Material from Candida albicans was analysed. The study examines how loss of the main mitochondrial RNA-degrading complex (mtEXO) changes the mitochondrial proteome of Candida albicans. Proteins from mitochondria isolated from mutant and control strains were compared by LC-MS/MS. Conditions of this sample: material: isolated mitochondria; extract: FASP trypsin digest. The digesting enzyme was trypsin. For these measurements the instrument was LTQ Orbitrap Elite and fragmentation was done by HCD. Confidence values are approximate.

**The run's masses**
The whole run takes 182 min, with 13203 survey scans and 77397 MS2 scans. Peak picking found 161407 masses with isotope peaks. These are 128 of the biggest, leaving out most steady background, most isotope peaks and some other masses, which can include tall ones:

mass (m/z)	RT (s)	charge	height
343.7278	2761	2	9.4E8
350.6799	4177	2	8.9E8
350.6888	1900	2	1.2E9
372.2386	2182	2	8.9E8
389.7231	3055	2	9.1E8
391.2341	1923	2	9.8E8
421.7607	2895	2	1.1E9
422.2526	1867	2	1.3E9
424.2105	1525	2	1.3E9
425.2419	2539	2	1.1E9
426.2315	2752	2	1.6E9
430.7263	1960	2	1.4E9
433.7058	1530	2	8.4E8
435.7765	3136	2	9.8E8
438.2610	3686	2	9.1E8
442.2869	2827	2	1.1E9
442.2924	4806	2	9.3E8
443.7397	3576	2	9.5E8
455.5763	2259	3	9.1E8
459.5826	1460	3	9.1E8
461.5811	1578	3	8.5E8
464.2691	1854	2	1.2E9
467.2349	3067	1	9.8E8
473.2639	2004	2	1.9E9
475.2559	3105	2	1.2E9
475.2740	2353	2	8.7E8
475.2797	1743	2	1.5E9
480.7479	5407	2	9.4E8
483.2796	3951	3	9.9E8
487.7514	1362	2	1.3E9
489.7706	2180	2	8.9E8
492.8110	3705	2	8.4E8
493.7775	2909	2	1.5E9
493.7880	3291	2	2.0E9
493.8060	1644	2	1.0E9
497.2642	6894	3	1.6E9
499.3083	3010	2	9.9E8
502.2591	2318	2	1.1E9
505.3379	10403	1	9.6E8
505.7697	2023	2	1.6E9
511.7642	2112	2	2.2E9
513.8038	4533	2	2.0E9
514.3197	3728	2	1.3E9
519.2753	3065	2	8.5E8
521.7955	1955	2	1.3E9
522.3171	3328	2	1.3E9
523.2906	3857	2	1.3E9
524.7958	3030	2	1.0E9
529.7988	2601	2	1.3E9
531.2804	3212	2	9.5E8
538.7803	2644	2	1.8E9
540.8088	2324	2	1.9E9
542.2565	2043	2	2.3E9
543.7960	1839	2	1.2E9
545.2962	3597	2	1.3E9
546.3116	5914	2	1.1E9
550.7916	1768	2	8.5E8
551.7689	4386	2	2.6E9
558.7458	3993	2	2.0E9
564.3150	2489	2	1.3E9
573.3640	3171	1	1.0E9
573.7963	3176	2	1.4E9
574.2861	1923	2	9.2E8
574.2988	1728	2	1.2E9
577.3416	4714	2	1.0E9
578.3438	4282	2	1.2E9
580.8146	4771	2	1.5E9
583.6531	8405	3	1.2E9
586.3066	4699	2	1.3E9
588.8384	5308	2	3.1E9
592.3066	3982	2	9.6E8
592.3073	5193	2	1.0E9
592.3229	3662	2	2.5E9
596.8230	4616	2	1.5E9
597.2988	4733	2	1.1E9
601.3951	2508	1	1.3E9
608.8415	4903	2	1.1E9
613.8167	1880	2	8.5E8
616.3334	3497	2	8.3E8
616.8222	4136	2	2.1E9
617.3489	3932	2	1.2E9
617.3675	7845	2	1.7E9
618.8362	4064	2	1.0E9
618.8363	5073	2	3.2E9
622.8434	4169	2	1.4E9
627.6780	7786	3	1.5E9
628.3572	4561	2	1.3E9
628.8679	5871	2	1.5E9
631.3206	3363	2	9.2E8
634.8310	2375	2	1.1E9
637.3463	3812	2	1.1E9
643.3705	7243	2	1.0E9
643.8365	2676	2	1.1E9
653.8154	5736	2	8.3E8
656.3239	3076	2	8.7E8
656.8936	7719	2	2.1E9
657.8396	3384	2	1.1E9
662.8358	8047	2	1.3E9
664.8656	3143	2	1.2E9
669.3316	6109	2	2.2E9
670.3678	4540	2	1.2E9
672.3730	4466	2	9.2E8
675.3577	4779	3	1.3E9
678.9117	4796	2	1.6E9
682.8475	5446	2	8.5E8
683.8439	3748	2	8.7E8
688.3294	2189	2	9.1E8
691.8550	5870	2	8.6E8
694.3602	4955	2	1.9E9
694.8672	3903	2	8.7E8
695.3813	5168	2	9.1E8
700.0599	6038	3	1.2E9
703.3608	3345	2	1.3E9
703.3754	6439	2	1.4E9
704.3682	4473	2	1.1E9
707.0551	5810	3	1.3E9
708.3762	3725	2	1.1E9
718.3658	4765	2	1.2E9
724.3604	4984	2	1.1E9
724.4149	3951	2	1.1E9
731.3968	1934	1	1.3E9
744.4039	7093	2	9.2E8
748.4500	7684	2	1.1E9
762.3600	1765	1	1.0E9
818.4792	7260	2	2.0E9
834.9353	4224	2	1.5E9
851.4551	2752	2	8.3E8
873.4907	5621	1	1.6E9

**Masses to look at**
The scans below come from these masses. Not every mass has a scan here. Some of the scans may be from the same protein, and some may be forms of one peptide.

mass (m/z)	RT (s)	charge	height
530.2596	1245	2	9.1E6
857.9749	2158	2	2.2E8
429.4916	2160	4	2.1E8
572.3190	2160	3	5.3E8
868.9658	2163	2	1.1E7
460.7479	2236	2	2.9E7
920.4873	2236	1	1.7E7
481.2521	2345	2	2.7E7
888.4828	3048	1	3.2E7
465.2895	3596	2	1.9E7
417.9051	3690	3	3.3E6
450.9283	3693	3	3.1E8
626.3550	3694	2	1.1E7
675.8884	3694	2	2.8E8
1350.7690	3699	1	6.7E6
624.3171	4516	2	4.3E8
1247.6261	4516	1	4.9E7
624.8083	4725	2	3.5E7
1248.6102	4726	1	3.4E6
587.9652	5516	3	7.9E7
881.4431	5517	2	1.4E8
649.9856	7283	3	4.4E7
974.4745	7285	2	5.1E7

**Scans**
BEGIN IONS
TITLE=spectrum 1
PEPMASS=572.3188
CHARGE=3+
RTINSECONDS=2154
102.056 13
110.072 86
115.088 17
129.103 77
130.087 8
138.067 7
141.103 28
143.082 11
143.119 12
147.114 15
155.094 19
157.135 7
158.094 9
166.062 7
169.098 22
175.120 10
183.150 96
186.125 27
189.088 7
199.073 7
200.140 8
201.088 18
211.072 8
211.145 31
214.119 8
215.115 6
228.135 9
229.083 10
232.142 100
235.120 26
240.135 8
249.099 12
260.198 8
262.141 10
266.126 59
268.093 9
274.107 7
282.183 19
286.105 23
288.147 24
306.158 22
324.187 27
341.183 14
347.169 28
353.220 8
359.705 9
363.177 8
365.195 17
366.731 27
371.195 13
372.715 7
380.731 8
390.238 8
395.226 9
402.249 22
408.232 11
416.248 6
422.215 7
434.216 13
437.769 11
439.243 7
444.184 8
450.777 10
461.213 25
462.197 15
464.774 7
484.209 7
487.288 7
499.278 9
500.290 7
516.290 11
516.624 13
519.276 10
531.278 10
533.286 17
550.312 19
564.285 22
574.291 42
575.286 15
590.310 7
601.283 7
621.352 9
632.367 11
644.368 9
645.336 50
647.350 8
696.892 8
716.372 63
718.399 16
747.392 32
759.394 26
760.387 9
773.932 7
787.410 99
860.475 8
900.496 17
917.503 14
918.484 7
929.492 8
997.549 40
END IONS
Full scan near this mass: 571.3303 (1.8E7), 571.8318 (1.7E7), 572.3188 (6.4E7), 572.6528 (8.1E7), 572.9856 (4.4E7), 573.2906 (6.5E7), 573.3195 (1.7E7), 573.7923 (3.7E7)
Matched peaks:
175.120  y(1) +R
232.142  y(2) +G
347.169  y(3) +D
461.213  y(4) +N
645.336  y(6) +AI
716.372  y(7) +A
787.410  y(8) +A
900.496  y(9) +I
997.549  y(10) +P
499.278  y(10) 2+
773.932  y(15) 2+
516.290  y(15) 3+
169.098  b(2) +AP
306.158  b(3) +H
434.216  b(4) +Q
533.286  b(5) +V
590.310  b(6) +G
718.399  b(7) +K
359.705  b(7) 2+
408.232  b(8) 2+ +P
464.774  b(9) 2+ +I
500.290  b(10) 2+ +A
158.094  y(1)-NH3
215.115  y(2)-NH3
444.184  y(4)-NH3
632.367  y(13)-H2O 2+
696.892  y(14)-NH3 2+
288.147  b(3)-H2O
141.103  a(2)
115.088  internal AA-CO
143.082  internal AA
183.150  internal PI-CO
186.125  internal GK
200.140  internal QV-CO
211.145  internal PI
214.119  internal AAA
228.135  internal QV
235.120  internal PH
266.126  internal HQ
282.183  internal PIA
353.220  internal PIAA
363.177  internal PHQ
365.195  internal HQV
422.215  internal HQVG
110.072  Imm-H
516.624  y(15) 3+ M+1
Interpretation: APHQVGKPIAAAINDGR, 0.99
Protein: Acetyl-CoA hydrolase (ACH1, P83773)

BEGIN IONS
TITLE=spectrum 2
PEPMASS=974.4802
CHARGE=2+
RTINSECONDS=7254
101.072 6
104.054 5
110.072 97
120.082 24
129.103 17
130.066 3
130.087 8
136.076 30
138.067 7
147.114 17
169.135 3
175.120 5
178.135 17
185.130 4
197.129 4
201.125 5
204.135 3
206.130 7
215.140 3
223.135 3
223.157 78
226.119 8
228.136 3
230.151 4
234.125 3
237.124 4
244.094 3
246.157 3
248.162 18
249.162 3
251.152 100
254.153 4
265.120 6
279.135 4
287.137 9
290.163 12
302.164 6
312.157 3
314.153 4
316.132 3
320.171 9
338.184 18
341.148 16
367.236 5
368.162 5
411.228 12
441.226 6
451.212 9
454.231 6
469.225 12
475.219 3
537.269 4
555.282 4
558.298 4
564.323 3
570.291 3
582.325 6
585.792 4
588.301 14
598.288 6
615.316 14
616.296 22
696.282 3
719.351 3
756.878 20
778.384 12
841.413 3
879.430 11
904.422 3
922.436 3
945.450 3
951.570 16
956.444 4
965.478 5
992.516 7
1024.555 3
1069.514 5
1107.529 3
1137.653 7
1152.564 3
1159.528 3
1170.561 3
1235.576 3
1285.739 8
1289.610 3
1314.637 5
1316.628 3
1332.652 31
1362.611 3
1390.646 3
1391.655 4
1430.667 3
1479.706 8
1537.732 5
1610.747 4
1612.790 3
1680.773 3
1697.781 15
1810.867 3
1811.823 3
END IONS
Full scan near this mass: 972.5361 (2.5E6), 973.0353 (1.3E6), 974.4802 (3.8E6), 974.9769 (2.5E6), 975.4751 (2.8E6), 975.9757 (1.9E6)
Matched peaks:
147.114  y(1) +K
248.162  y(2) +T
411.228  y(3) +Y
558.298  y(4) +F
615.316  y(5) +G
778.384  y(6) +Y
879.430  y(7) +T
992.516  y(8) +L
1107.529  y(9) +D
1235.576  y(10) +Q
1332.652  y(11) +P
1479.706  y(12) +F
1610.747  y(13) +M
1697.781  y(14) +S
1810.867  y(15) +L
251.152  b(2) +HL
338.184  b(3) +S
469.225  b(4) +M
616.296  b(5) +F
841.413  b(7) +PQ
956.444  b(8) +D
1069.514  b(9) +L
1170.561  b(10) +T
585.792  b(10) 2+
1390.646  b(12) +YG
1537.732  b(13) +F
129.103  y(1)-H2O
130.087  y(1)-NH3
230.151  y(2)-H2O
1314.637  y(11)-H2O
1680.773  y(14)-NH3
320.171  b(3)-H2O
451.212  b(4)-H2O
598.288  b(5)-H2O
1152.564  b(10)-H2O
223.157  a(2)
588.301  a(5)
965.478  parent-H2O 2+
197.129  internal LT-H2O
201.125  internal LS
215.140  internal LT
226.119  internal PQ
237.124  internal TY-CO
244.094  internal QD
265.120  internal TY
341.148  internal PQD
368.162  internal YGF
454.231  internal PQDL
555.282  internal PQDLT
101.072  Imm-Q
104.054  Imm-M
110.072  Imm-H
120.082  Imm-F
136.076  Imm-Y
1391.655  b(12) M+1
Interpretation: HLSMFPQDLTYGFYTK, 0.90
Protein: Acetyl-CoA hydrolase (ACH1, P83773)

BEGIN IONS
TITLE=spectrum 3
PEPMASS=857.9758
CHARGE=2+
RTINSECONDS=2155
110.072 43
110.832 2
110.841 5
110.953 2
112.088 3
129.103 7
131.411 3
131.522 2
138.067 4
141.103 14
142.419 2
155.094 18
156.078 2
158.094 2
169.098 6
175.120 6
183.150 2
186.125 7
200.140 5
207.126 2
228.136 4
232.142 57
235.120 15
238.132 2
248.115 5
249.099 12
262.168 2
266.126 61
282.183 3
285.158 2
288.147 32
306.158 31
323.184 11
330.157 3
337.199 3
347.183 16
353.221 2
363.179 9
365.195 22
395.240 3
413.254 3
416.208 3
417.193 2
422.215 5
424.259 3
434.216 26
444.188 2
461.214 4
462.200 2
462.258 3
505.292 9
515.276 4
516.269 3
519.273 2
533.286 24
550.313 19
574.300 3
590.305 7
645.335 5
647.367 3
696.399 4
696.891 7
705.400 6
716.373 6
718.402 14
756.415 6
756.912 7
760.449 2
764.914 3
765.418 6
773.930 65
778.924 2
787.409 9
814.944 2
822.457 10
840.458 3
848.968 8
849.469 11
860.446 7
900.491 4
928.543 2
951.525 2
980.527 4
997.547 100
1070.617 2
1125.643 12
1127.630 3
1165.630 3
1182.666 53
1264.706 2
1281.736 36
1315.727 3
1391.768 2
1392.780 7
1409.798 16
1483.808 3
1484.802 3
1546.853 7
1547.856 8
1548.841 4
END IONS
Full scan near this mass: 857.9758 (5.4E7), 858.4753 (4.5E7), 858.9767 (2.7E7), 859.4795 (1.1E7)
The same neutral mass as scan 1, at another charge and at about the same time. Recurring here: scan 1's y(2), y(4), y(6), y(7), y(8), y(9), y(10) and y(15) 2+.
Matched peaks:
175.120  y(1) +R
232.142  y(2) +G
461.214  y(4) +ND
574.300  y(5) +I
645.335  y(6) +A
716.373  y(7) +A
787.409  y(8) +A
900.491  y(9) +I
997.547  y(10) +P
1125.643  y(11) +K
1182.666  y(12) +G
1281.736  y(13) +V
1409.798  y(14) +Q
705.400  y(14) 2+
1546.853  y(15) +H
773.930  y(15) 2+
822.457  y(16) 2+ +P
169.098  b(2) +AP
306.158  b(3) +H
434.216  b(4) +Q
533.286  b(5) +V
590.305  b(6) +G
718.402  b(7) +K
928.543  b(9) +PI
1070.617  b(11) +AA
1483.808  b(15)
158.094  y(1)-NH3
444.188  y(4)-NH3
980.527  y(10)-NH3
1165.630  y(12)-NH3
1264.706  y(13)-NH3
1392.780  y(14)-NH3
696.399  y(14)-H2O 2+
696.891  y(14)-NH3 2+
765.418  y(15)-NH3 2+
288.147  b(3)-H2O
416.208  b(4)-H2O
417.193  b(4)-NH3
515.276  b(5)-H2O
141.103  a(2)
505.292  a(5)
848.968  parent-H2O 2+
849.469  parent-NH3 2+
186.125  internal GK
200.140  internal QV-CO
207.126  internal PH-CO
228.136  internal QV
235.120  internal PH
238.132  internal HQ-CO
266.126  internal HQ
282.183  internal PIA
285.158  internal QVG
353.221  internal PIAA
363.179  internal PHQ
365.195  internal HQV
413.254  internal QVGK
422.215  internal HQVG
424.259  internal PIAAA
519.273  internal PHQVG
647.367  internal PHQVGK
110.072  Imm-H
112.088  Imm-R-NH3
1484.802  b(15) M+1
1547.856  y(15) M+1
Interpretation: APHQVGKPIAAAINDGR, 0.99
Protein: Acetyl-CoA hydrolase (ACH1, P83773)

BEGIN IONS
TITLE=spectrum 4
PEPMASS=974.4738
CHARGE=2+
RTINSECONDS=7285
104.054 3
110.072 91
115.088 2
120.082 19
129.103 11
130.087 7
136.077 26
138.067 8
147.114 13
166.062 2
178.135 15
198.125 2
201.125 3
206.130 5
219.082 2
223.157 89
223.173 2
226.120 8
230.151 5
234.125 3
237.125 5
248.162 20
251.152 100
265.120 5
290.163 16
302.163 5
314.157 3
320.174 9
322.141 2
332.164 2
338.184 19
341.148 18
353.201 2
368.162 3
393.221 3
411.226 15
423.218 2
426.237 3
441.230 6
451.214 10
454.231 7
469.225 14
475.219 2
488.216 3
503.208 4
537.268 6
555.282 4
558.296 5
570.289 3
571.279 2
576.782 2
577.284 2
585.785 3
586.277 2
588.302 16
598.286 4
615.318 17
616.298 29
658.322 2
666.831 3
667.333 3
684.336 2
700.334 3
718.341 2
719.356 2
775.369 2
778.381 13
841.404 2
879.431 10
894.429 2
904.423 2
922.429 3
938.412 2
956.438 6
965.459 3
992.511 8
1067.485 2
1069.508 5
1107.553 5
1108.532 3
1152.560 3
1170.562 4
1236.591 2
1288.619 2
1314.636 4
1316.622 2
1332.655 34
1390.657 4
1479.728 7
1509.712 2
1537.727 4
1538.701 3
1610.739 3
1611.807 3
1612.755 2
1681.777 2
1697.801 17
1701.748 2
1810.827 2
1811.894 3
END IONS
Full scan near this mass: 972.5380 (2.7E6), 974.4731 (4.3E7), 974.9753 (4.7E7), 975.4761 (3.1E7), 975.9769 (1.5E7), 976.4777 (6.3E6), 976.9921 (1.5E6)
Same precursor as scan 2. Shared peaks include that scan's y(5), y(6), y(7), y(8), y(9), y(11), y(12) and y(14).
Matched peaks:
147.114  y(1) +K
248.162  y(2) +T
411.226  y(3) +Y
558.296  y(4) +F
615.318  y(5) +G
778.381  y(6) +Y
879.431  y(7) +T
992.511  y(8) +L
1107.553  y(9) +D
1332.655  y(11) +PQ
666.831  y(11) 2+
1479.728  y(12) +F
1697.801  y(14) +SM
251.152  b(2) +HL
338.184  b(3) +S
469.225  b(4) +M
616.298  b(5) +F
841.404  b(7) +PQ
956.438  b(8) +D
1170.562  b(10) +LT
585.785  b(10) 2+
1390.657  b(12) +YG
1537.727  b(13) +F
129.103  y(1)-H2O
130.087  y(1)-NH3
230.151  y(2)-H2O
1314.636  y(11)-H2O
320.174  b(3)-H2O
451.214  b(4)-H2O
598.286  b(5)-H2O
1152.560  b(10)-H2O
576.782  b(10)-H2O 2+
658.322  b(11)-H2O 2+
223.157  a(2)
441.230  a(4)
588.302  a(5)
198.125  internal PQ-CO
201.125  internal LS
219.082  internal SM
226.120  internal PQ
237.125  internal TY-CO
265.120  internal TY
314.157  internal LSM-H2O
322.141  internal TYG
332.164  internal LSM
341.148  internal PQD
368.162  internal YGF
454.231  internal PQDL
488.216  internal FPQD
555.282  internal PQDLT
718.341  internal PQDLTY
104.054  Imm-M
110.072  Imm-H
120.082  Imm-F
136.077  Imm-Y
577.284  b(10)-H2O 2+ M+1
667.333  y(11) 2+ M+1
Interpretation: HLSMFPQDLTYGFYTK, 0.99
Protein: Acetyl-CoA hydrolase (ACH1, P83773)

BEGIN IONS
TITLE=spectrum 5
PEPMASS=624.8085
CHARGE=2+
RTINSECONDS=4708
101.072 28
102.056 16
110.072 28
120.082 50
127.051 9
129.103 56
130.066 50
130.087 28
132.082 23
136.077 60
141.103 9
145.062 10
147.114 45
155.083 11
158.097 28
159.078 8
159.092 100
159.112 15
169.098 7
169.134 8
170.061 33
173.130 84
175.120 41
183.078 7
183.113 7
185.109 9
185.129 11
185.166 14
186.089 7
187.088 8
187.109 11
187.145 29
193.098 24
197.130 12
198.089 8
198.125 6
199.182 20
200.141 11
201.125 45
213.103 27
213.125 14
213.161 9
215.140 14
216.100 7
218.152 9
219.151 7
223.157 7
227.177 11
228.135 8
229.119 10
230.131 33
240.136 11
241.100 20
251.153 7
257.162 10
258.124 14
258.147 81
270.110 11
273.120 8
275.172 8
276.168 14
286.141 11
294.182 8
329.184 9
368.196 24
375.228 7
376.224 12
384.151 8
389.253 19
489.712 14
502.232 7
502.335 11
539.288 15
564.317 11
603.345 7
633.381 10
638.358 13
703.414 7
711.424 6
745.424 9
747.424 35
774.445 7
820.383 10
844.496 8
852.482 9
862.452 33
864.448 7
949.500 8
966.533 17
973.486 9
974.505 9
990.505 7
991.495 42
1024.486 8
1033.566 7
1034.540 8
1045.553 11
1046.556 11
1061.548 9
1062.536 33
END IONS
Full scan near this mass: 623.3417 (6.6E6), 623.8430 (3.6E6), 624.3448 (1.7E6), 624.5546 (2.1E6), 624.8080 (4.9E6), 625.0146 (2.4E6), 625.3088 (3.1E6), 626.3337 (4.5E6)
Matched peaks:
175.120  y(1) +R
276.168  y(2) +T
389.253  y(3) +L
502.335  y(4) +I
633.381  y(5) +M
747.424  y(6) +N
862.452  y(7) +N[Deamidated]
991.495  y(8) +E
1062.536  y(9) +A
258.124  b(2) +WA
973.486  y(8)-H2O
230.131  a(2)
102.056  Imm-E
159.092  Imm-W
Interpretation: WAEN[Deamidated]NMILTR, 0.98
Protein: Acetyl-CoA hydrolase (ACH1, P83773)

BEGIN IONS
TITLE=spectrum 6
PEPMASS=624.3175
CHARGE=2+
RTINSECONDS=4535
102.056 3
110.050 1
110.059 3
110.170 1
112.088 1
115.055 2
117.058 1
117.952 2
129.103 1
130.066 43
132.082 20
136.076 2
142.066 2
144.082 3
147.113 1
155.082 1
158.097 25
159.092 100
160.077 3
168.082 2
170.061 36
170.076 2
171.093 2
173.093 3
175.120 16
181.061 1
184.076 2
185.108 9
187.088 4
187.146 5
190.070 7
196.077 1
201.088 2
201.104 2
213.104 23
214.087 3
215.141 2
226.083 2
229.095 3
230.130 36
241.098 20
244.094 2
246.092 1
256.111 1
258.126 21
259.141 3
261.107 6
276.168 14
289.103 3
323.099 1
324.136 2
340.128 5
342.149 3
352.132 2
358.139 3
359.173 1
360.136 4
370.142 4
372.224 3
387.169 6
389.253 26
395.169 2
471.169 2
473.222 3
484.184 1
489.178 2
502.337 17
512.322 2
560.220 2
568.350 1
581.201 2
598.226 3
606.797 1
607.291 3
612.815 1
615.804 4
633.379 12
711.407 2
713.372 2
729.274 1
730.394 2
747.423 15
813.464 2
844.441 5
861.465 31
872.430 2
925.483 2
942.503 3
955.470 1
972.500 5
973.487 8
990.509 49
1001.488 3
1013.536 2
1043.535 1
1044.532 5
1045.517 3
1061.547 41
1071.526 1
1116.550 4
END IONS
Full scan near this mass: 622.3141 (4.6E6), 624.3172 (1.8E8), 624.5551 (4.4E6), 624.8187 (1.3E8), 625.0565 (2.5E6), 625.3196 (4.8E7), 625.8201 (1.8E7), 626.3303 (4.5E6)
Against scan 5, the neutral mass is about 0.98 Da lighter. The peaks in common include that scan's b(2), y(1), y(2), y(3), y(4), y(5) and y(6). Shifted by that mass: that scan's y(7) to 861.465, y(8) to 990.509, y(9) to 1061.547.
Matched peaks:
175.120  y(1) +R
276.168  y(2) +T
389.253  y(3) +L
502.337  y(4) +I
633.379  y(5) +M
747.423  y(6) +N
861.465  y(7) +N
990.509  y(8) +E
1061.547  y(9) +A
258.126  b(2) +WA
387.169  b(3) +E
259.141  y(2)-NH3
372.224  y(3)-NH3
730.394  y(6)-NH3
844.441  y(7)-NH3
972.500  y(8)-H2O
973.487  y(8)-NH3
1043.535  y(9)-H2O
484.184  b(4)-NH3
598.226  b(5)-NH3
729.274  b(6)-NH3
230.130  a(2)
359.173  a(3)
615.804  parent-NH3 2+
173.093  internal AE-CO
187.146  internal LT-CO
201.088  internal AE
215.141  internal LT
226.083  internal EN-H2O
229.095  internal NN
244.094  internal EN
246.092  internal NM
340.128  internal ENN-H2O
358.139  internal ENN
360.136  internal NNM
473.222  internal NNMI
489.178  internal ENNM
102.056  Imm-E
112.088  Imm-R-NH3
159.092  Imm-W
Interpretation: WAENNMILTR, 0.99
Protein: Acetyl-CoA hydrolase (ACH1, P83773)

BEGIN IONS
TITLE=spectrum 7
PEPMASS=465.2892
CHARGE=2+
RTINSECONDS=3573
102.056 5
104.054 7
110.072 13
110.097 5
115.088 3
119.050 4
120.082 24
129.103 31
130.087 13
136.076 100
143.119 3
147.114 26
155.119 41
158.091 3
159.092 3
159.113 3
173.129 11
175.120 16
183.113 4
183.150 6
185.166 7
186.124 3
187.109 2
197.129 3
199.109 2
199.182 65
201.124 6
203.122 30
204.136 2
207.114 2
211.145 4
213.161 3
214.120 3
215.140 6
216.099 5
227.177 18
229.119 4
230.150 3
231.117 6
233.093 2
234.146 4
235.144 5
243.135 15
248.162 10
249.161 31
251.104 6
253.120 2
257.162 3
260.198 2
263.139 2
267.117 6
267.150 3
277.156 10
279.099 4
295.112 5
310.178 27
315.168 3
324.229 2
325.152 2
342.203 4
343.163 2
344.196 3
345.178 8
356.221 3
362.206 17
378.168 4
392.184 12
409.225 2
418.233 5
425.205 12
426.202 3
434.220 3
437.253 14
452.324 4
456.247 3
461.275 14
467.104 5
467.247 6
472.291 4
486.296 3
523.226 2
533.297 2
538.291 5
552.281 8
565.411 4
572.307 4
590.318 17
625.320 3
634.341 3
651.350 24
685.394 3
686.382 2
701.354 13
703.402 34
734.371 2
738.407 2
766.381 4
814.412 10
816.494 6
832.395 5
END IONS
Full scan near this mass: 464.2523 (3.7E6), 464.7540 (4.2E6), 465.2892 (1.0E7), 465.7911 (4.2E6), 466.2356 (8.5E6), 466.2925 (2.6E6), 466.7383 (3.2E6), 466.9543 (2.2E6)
Matched peaks:
147.114  y(1) +K
248.162  y(2) +T
362.206  y(3) +N
461.275  y(4) +V
590.318  y(5) +E
703.402  y(6) +I
816.494  y(7) +I
227.177  b(2) +II
129.103  y(1)-H2O
130.087  y(1)-NH3
230.150  y(2)-H2O
344.196  y(3)-H2O
345.178  y(3)-NH3
572.307  y(5)-H2O
685.394  y(6)-H2O
686.382  y(6)-NH3
199.182  a(2)
315.168  internal VNT
325.152  internal EVN-H2O
342.203  internal IEV
343.163  internal EVN
356.221  internal IIE
456.247  internal IEVN
102.056  Imm-E
Interpretation: IIIEVNTK, 0.99
Protein: Acetyl-CoA hydrolase (ACH1, P83773)
Likely interfering peptide: VMYIDYK (2+, m/z 466.24): b(2) 231.117, y(2) 310.178, y(3) 425.205, y(4) 538.291, y(5) 701.354, y(6) 832.395

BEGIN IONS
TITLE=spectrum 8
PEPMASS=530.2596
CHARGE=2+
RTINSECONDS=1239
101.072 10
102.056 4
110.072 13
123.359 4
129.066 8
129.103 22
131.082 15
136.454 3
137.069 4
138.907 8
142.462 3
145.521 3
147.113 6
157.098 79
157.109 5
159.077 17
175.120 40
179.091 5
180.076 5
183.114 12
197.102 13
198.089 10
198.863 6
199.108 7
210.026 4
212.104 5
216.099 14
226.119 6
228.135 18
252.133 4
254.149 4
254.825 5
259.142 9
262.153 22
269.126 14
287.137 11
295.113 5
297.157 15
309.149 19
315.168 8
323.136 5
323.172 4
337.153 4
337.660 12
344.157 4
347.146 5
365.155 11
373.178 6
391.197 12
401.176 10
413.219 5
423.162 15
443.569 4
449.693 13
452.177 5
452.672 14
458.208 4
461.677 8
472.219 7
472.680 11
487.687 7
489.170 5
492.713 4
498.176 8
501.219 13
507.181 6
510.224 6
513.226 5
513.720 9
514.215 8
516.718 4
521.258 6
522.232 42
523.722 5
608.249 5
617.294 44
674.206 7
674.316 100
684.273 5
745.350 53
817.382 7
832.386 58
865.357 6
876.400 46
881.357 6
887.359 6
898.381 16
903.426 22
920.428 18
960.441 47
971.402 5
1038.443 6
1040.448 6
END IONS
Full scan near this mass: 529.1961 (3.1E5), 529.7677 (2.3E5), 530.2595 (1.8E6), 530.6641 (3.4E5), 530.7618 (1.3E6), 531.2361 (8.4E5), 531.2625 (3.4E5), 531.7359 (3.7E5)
Matched peaks:
175.120  y(1) +R
262.153  y(2) +S
391.197  y(3) +E
617.294  y(5) +PE
309.149  y(5) 2+
674.316  y(6) +G
337.660  y(6) 2+
745.350  y(7) +A
373.178  y(7) 2+
832.386  y(8) +S
903.426  y(9) +A
960.441  y(10) +G
157.098  b(2) +VG
228.135  b(3) +A
315.168  b(4) +S
157.109  y(1)-H2O
297.157  b(4)-H2O
129.103  a(2)
521.258  parent-H2O 2+
101.072  internal GA-CO
129.066  internal GA
131.082  internal AS-CO
159.077  internal AS
198.089  internal GAS-H2O
216.099  internal GAS
226.119  internal AGP
287.137  internal GASA
102.056  Imm-E
Interpretation: VGASAGPEESR, 0.99
Protein: Acetyl-CoA hydrolase (ACH1, P83773)

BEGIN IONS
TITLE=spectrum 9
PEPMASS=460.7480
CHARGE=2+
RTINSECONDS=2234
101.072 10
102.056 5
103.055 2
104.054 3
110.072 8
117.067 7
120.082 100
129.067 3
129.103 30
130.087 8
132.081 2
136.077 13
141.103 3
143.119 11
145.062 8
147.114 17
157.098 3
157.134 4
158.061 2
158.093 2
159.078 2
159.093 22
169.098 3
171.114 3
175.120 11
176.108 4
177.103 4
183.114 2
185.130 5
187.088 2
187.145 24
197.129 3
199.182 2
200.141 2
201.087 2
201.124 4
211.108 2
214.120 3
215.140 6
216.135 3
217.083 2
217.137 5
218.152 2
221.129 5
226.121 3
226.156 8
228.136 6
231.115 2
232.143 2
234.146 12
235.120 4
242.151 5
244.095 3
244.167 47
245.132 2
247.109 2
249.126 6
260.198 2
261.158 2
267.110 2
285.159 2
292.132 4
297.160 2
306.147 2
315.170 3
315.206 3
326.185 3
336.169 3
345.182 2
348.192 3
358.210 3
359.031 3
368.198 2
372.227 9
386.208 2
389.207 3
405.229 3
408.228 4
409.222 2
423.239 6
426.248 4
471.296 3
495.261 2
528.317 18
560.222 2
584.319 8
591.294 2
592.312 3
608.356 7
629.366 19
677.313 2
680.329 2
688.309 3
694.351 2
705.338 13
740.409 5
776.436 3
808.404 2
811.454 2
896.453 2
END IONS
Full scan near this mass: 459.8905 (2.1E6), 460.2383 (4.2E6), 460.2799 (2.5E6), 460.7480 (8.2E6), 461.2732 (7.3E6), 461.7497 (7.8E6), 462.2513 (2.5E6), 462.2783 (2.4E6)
Matched peaks:
147.114  y(1) +K
244.167  y(2) +P
315.206  y(3) +A
372.227  y(4) +G
471.296  y(5) +V
528.317  y(6) +G
629.366  y(7) +T
776.436  y(8) +F
145.062  b(2) +SG
292.132  b(3) +F
129.103  y(1)-H2O
130.087  y(1)-NH3
226.156  y(2)-H2O
408.228  y(9)-H2O 2+
117.067  a(2)
214.120  internal GVG
226.121  internal GAP
228.136  internal VGA
285.159  internal GVGA
306.147  internal GFT
315.170  internal TGVG
120.082  Imm-F
Interpretation: SGFTGVGAPK, 0.99
Protein: Acetyl-CoA hydrolase (ACH1, P83773)

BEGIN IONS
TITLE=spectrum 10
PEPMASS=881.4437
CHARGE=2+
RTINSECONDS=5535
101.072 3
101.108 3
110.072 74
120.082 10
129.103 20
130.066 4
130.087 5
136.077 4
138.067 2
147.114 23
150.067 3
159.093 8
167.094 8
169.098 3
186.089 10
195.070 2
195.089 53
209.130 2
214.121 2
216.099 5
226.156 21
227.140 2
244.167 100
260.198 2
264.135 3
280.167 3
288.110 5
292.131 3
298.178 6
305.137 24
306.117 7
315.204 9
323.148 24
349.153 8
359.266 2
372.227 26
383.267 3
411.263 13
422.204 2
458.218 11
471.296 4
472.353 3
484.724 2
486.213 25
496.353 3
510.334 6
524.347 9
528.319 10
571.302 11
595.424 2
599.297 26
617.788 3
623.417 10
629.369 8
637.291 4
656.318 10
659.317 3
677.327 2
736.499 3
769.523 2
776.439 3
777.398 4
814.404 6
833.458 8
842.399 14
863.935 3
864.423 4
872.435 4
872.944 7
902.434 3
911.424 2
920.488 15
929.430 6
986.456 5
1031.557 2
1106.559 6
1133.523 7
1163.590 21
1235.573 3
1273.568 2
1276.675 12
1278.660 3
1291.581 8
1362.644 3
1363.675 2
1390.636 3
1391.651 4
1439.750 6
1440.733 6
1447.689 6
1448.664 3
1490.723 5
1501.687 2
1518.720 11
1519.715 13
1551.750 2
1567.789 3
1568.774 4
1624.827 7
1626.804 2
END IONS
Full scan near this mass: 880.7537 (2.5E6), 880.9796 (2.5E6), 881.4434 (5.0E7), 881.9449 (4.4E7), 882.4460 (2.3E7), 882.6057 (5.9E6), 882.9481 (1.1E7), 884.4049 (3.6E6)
Compared with scan 9, this peptide measures about 841.39 Da heavier. Recurring here: scan 9's y(1), y(2), y(3), y(4), y(5), y(6), y(7) and y(8). Moved by the same mass: that scan's b(2) to 986.456 (b(9) here), b(3) to 1133.523 (b(10) here).
Matched peaks:
147.114  y(1) +K
244.167  y(2) +P
315.204  y(3) +A
372.227  y(4) +G
471.296  y(5) +V
528.319  y(6) +G
629.369  y(7) +T
776.439  y(8) +F
833.458  y(9) +G
920.488  y(10) +S
1106.559  y(11) +W
1163.590  y(12) +G
1276.675  y(13) +L
1439.750  y(14) +Y
1567.789  y(15) +Q
1624.827  y(16) +G
195.089  b(2) +HG
323.148  b(3) +Q
486.213  b(4) +Y
599.297  b(5) +L
656.318  b(6) +G
842.399  b(7) +W
929.430  b(8) +S
986.456  b(9) +G
1133.523  b(10) +F
617.788  b(11) 2+ +T
1291.581  b(12) +G
1447.689  b(14) +VG
1518.720  b(15) +A
129.103  y(1)-H2O
130.087  y(1)-NH3
226.156  y(2)-H2O
227.140  y(2)-NH3
298.178  y(3)-NH3
305.137  b(3)-H2O
911.424  b(8)-H2O
484.724  b(9)-H2O 2+
637.291  b(12)-H2O 2+
1501.687  b(15)-NH3
167.094  a(2)
458.218  a(4)
571.302  a(5)
814.404  a(7)
1490.723  a(15)
872.435  parent-H2O 2+
169.098  internal AP
186.089  internal GQ
214.121  internal GVG
264.135  internal QY-CO
292.131  internal QY
349.153  internal GQY
101.072  Imm-Q
101.108  Imm-K
110.072  Imm-H
120.082  Imm-F
136.077  Imm-Y
159.093  Imm-W
872.944  parent-H2O 2+ M+1
1519.715  b(15) M+1
Interpretation: HGQYLGWSGFTGVGAPK, 0.99
Protein: Acetyl-CoA hydrolase (ACH1, P83773)

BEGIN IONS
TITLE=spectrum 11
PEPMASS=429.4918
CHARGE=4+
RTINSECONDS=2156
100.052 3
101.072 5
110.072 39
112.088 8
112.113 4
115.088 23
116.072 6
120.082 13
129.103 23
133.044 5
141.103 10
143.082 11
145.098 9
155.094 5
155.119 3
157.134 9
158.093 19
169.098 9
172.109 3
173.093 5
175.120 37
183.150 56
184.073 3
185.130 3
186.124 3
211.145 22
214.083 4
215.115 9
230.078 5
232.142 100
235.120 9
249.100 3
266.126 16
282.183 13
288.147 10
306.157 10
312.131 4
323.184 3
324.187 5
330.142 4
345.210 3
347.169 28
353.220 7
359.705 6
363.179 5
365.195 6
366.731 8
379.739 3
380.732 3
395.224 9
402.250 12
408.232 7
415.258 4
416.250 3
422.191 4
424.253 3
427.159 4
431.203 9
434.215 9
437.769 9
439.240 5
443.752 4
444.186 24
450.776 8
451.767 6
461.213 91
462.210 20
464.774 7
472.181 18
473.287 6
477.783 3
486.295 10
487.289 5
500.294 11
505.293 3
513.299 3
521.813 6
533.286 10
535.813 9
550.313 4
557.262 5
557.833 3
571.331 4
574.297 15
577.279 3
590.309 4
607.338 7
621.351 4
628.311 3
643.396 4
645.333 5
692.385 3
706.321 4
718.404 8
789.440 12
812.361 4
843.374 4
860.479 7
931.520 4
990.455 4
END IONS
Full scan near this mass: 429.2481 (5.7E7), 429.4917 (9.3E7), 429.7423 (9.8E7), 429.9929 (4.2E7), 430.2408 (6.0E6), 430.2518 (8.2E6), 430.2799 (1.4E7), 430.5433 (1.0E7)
Same neutral mass as scan 3, in a different charge state and at about the same time. The peaks in common include scan 3's b(5), b(6), b(7), y(1), y(2), y(4), y(5) and y(6).
Matched peaks:
175.120  y(1) +R
232.142  y(2) +G
347.169  y(3) +D
461.213  y(4) +N
574.297  y(5) +I
645.333  y(6) +A
169.098  b(2) +AP
306.157  b(3) +H
434.215  b(4) +Q
533.286  b(5) +V
590.309  b(6) +G
718.404  b(7) +K
359.705  b(7) 2+
408.232  b(8) 2+ +P
464.774  b(9) 2+ +I
500.294  b(10) 2+ +A
535.813  b(11) 2+ +A
571.331  b(12) 2+ +A
158.093  y(1)-NH3
215.115  y(2)-NH3
330.142  y(3)-NH3
444.186  y(4)-NH3
628.311  y(6)-NH3
288.147  b(3)-H2O
141.103  a(2)
505.293  a(5)
115.088  internal AA-CO
143.082  internal AA
157.134  internal IA-CO
183.150  internal PI-CO
185.130  internal IA
186.124  internal GK
211.145  internal PI
230.078  internal ND
235.120  internal PH
266.126  internal HQ
282.183  internal PIA
353.220  internal PIAA
363.179  internal PHQ
365.195  internal HQV
101.072  Imm-Q
110.072  Imm-H
112.088  Imm-R-NH3
Interpretation: APHQVGKPIAAAINDGR, 0.99
Protein: Acetyl-CoA hydrolase (ACH1, P83773)

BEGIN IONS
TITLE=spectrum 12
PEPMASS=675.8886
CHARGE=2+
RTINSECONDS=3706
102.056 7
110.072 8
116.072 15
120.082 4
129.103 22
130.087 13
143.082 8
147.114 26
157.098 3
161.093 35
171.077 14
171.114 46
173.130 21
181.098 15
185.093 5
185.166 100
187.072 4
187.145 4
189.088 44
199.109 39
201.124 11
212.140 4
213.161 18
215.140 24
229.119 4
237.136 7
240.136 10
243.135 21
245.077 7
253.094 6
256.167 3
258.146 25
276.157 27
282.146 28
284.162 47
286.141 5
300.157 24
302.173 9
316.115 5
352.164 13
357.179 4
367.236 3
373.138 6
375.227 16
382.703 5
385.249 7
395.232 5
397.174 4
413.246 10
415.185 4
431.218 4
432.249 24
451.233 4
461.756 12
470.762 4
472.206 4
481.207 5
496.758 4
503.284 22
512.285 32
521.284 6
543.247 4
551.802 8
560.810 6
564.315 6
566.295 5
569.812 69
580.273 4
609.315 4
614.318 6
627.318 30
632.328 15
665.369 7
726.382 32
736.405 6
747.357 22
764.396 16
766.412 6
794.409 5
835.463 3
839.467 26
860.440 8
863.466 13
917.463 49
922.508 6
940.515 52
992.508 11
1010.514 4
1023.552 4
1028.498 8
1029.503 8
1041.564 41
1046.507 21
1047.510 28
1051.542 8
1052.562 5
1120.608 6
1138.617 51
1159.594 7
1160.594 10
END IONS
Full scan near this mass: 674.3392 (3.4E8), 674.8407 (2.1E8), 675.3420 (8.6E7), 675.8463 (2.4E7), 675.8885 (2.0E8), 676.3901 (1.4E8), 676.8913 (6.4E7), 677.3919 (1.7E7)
Matched peaks:
147.114  y(1) +K
276.157  y(2) +E
375.227  y(3) +V
512.285  y(4) +H
627.318  y(5) +D
726.382  y(6) +V
839.467  y(7) +L
940.515  y(8) +T
470.762  y(8) 2+
1041.564  y(9) +T
521.284  y(9) 2+
1138.617  y(10) +P
569.812  y(10) 2+
213.161  b(2) +VI
129.103  y(1)-H2O
130.087  y(1)-NH3
258.146  y(2)-H2O
922.508  y(8)-H2O
461.756  y(8)-H2O 2+
1023.552  y(9)-H2O
1120.608  y(10)-H2O
560.810  y(10)-H2O 2+
185.166  a(2)
282.146  internal PTT-H2O
300.157  internal PTT
352.164  internal VDH
451.233  internal VDHV
481.207  internal DHVE
102.056  Imm-E
110.072  Imm-H
Interpretation: VIPTTLVDHVEK, 0.99
Protein: Acetyl-CoA hydrolase (ACH1, P83773)
Likely interfering peptide: TSLEGLDEAGVEK (2+, m/z 674.34): b(2) 189.088, b(3) 302.173, b(4) 431.218, y(4) 432.249, y(5) 503.284, y(6) 632.328, y(7) 747.357, y(8) 860.440, y(9) 917.463, y(10) 1046.507, y(11) 1159.594

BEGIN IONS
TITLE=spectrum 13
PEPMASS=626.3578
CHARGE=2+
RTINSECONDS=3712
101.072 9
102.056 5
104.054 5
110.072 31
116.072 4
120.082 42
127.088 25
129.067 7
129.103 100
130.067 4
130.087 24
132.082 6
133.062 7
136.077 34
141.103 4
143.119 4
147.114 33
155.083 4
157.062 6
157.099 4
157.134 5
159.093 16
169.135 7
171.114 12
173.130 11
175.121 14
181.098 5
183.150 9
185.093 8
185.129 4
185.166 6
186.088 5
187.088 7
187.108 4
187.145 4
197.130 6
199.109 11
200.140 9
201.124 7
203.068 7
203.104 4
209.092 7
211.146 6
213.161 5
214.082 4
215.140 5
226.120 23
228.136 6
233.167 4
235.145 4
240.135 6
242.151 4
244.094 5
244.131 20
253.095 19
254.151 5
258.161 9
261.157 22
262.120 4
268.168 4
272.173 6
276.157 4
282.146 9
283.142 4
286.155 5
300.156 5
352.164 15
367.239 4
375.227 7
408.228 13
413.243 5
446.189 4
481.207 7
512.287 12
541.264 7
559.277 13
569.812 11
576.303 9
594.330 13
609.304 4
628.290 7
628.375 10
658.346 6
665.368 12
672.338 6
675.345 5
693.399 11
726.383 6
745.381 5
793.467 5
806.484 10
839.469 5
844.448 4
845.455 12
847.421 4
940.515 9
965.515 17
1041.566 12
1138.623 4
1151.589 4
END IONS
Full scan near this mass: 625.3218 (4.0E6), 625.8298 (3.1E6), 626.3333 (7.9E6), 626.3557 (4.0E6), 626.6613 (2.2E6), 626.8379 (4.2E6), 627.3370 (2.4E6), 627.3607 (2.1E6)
Relative to scan 12, this peptide measures about 99.06 Da lighter. The two peak together, so the shorter may have broken off the longer in the ion source. Shared peaks include scan 12's y(3), y(4), y(6), y(7), y(8), y(9), y(10) and y(10) 2+.
Matched peaks:
147.114  y(1) +K
276.157  y(2) +E
375.227  y(3) +V
512.287  y(4) +H
726.383  y(6) +VD
839.469  y(7) +L
940.515  y(8) +T
1041.566  y(9) +T
1138.623  y(10) +P
569.812  y(10) 2+
211.146  b(2) +IP
413.243  b(4) +TT
129.103  y(1)-H2O
130.087  y(1)-NH3
609.304  y(5)-H2O
183.150  a(2)
102.056  Imm-E
110.072  Imm-H
Interpretation: IPTTLVDHVEK, 0.90
Protein: Acetyl-CoA hydrolase (ACH1, P83773)

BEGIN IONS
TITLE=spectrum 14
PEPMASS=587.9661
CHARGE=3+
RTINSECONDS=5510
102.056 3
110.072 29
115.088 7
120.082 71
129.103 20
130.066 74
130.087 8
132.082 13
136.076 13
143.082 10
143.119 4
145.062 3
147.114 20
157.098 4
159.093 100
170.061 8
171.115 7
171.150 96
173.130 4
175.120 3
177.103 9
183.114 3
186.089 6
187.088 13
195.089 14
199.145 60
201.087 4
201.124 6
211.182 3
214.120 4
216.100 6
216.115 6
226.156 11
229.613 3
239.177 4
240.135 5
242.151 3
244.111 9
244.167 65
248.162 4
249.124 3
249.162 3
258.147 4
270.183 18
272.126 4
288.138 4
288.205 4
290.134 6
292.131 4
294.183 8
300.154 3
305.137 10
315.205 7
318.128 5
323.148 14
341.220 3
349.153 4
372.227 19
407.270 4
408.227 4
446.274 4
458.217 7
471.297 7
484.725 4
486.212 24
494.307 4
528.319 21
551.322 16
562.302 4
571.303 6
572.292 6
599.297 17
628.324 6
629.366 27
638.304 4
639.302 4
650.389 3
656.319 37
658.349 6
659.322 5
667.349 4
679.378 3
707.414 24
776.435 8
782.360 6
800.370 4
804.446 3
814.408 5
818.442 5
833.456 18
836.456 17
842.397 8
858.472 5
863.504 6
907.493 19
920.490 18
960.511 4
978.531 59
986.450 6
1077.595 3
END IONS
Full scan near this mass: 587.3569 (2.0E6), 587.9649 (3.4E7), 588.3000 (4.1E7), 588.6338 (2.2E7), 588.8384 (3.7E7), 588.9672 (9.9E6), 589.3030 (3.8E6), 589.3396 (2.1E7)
The same neutral mass as scan 10, at another charge and at about the same time. The peaks in common include scan 10's y(3), y(4), y(5), y(6), y(7), y(8), y(9) and y(10).
Matched peaks:
147.114  y(1) +K
244.167  y(2) +P
315.205  y(3) +A
372.227  y(4) +G
471.297  y(5) +V
528.319  y(6) +G
629.366  y(7) +T
776.435  y(8) +F
833.456  y(9) +G
920.490  y(10) +S
195.089  b(2) +HG
323.148  b(3) +Q
486.212  b(4) +Y
599.297  b(5) +L
300.154  b(5) 2+
656.319  b(6) +G
842.397  b(7) +W
986.450  b(9) +SG
129.103  y(1)-H2O
130.087  y(1)-NH3
226.156  y(2)-H2O
408.227  y(9)-H2O 2+
305.137  b(3)-H2O
638.304  b(6)-H2O
484.725  b(9)-H2O 2+
458.217  a(4)
571.303  a(5)
628.324  a(6)
814.408  a(7)
143.119  internal LG-CO
145.062  internal SG
157.098  internal GV
171.115  internal LG
186.089  internal GQ
214.120  internal GVG
216.115  internal GW-CO
240.135  internal TGV-H2O
244.111  internal GW
249.124  internal FT
258.147  internal TGV
292.131  internal QY
349.153  internal GQY
110.072  Imm-H
120.082  Imm-F
136.076  Imm-Y
159.093  Imm-W
Interpretation: HGQYLGWSGFTGVGAPK, 0.99
Protein: Acetyl-CoA hydrolase (ACH1, P83773)
Likely interfering peptide: VVAAEGVGSLFK (2+, m/z 588.84): b(2) 199.145, b(3) 270.183, y(2) 294.183, b(4) 341.220, y(3) 407.270, y(5) 551.322, y(6) 650.389, y(7) 707.414, y(8) 836.456, y(9) 907.493, y(10) 978.531, y(11) 1077.595

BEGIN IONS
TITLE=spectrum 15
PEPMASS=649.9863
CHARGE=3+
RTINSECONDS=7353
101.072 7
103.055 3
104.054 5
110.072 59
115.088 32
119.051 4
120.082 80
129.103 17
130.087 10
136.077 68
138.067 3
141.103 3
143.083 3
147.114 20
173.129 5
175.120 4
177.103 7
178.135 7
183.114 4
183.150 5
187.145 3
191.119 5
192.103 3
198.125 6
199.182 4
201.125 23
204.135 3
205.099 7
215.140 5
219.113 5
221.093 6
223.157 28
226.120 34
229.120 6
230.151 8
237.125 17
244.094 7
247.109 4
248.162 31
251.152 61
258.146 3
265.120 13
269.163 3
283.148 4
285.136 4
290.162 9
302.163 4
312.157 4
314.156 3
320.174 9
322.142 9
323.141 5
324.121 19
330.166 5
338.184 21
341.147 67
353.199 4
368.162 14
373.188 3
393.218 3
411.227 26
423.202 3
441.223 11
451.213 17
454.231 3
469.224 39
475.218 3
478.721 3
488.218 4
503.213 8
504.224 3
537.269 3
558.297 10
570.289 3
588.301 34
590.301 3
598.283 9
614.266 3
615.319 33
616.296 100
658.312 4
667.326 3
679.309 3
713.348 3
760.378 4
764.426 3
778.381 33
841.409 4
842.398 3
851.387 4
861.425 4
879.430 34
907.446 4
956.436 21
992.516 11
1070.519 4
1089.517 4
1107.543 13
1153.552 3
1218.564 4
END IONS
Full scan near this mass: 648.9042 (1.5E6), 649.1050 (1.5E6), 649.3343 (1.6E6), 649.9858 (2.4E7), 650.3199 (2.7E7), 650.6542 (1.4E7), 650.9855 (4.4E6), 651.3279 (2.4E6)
Same neutral mass as scan 4, in a different charge state. Shared peaks include scan 4's y(2), y(3), y(4), y(5), y(6), y(7), y(8) and y(9).
Matched peaks:
147.114  y(1) +K
248.162  y(2) +T
411.227  y(3) +Y
558.297  y(4) +F
615.319  y(5) +G
778.381  y(6) +Y
879.430  y(7) +T
992.516  y(8) +L
1107.543  y(9) +D
251.152  b(2) +HL
338.184  b(3) +S
469.224  b(4) +M
616.296  b(5) +F
713.348  b(6) +P
841.409  b(7) +Q
956.436  b(8) +D
478.721  b(8) 2+
667.326  b(11) 2+ +LTY
129.103  y(1)-H2O
130.087  y(1)-NH3
230.151  y(2)-H2O
393.218  y(3)-H2O
760.378  y(6)-H2O
861.425  y(7)-H2O
320.174  b(3)-H2O
451.213  b(4)-H2O
598.283  b(5)-H2O
1153.552  b(10)-NH3
658.312  b(11)-H2O 2+
223.157  a(2)
588.301  a(5)
173.129  internal LS-CO
177.103  internal GF-CO
183.114  internal LS-H2O
187.145  internal LT-CO
198.125  internal PQ-CO
201.125  internal LS
205.099  internal GF
215.140  internal LT
221.093  internal YG
226.120  internal PQ
229.120  internal DL
237.125  internal TY-CO
244.094  internal QD
247.109  internal TY-H2O
265.120  internal TY
312.157  internal DLT-H2O
322.142  internal TYG
330.166  internal DLT
341.147  internal PQD
368.162  internal YGF
373.188  internal FPQ
454.231  internal PQDL
488.218  internal FPQD
101.072  Imm-Q
104.054  Imm-M
110.072  Imm-H
120.082  Imm-F
136.077  Imm-Y
Interpretation: HLSMFPQDLTYGFYTK, 0.99
Protein: Acetyl-CoA hydrolase (ACH1, P83773)

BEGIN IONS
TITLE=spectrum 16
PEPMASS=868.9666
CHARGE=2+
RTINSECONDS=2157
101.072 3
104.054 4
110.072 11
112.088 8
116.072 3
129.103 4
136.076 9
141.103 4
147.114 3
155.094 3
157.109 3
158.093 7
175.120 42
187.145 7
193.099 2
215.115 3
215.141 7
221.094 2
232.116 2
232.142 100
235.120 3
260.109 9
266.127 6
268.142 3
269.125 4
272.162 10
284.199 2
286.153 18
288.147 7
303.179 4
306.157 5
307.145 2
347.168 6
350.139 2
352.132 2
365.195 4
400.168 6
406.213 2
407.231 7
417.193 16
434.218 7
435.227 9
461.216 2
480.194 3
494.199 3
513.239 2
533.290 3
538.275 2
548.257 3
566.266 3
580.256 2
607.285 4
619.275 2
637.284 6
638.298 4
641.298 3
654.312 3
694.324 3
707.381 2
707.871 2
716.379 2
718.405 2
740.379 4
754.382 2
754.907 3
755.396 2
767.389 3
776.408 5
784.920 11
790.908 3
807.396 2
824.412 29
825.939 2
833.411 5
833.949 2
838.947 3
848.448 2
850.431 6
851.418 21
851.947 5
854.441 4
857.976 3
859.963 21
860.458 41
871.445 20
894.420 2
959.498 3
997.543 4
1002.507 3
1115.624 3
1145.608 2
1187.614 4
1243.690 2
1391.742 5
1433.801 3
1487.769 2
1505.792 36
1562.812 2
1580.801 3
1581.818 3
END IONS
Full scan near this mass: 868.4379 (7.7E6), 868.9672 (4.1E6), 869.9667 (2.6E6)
Matched peaks: -
Interpretation: unidentified

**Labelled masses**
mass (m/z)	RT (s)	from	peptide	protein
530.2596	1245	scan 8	VGASAGPEESR	ACH1
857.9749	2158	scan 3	APHQVGKPIAAAINDGR	ACH1
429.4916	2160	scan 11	APHQVGKPIAAAINDGR	ACH1
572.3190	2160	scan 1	APHQVGKPIAAAINDGR	ACH1
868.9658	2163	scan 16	not assigned	-
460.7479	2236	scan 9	SGFTGVGAPK	ACH1
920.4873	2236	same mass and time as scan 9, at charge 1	SGFTGVGAPK	ACH1
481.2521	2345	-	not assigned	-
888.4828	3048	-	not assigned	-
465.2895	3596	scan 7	IIIEVNTK	ACH1
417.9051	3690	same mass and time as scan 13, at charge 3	IPTTLVDHVEK	ACH1
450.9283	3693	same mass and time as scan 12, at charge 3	VIPTTLVDHVEK	ACH1
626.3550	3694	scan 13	IPTTLVDHVEK	ACH1
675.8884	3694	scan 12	VIPTTLVDHVEK	ACH1
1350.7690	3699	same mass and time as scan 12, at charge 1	VIPTTLVDHVEK	ACH1
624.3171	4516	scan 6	WAENNMILTR	ACH1
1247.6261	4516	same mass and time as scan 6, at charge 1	WAENNMILTR	ACH1
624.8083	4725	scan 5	WAEN[Deamidated]NMILTR	ACH1
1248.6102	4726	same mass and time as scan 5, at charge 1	WAEN[Deamidated]NMILTR	ACH1
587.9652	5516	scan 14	HGQYLGWSGFTGVGAPK	ACH1
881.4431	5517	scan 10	HGQYLGWSGFTGVGAPK	ACH1
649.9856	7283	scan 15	HLSMFPQDLTYGFYTK	ACH1
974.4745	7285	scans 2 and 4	HLSMFPQDLTYGFYTK	ACH1

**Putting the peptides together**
- Scans 1, 2, 3, 4, 5, 6, 7, 8, 9, 10, 11, 12, 13, 14 and 15: 9 peptides of Acetyl-CoA hydrolase (ACH1, P83773). These scans cover residues 30-58, 71-108, 115-130 and 173-180 of its 524 residues.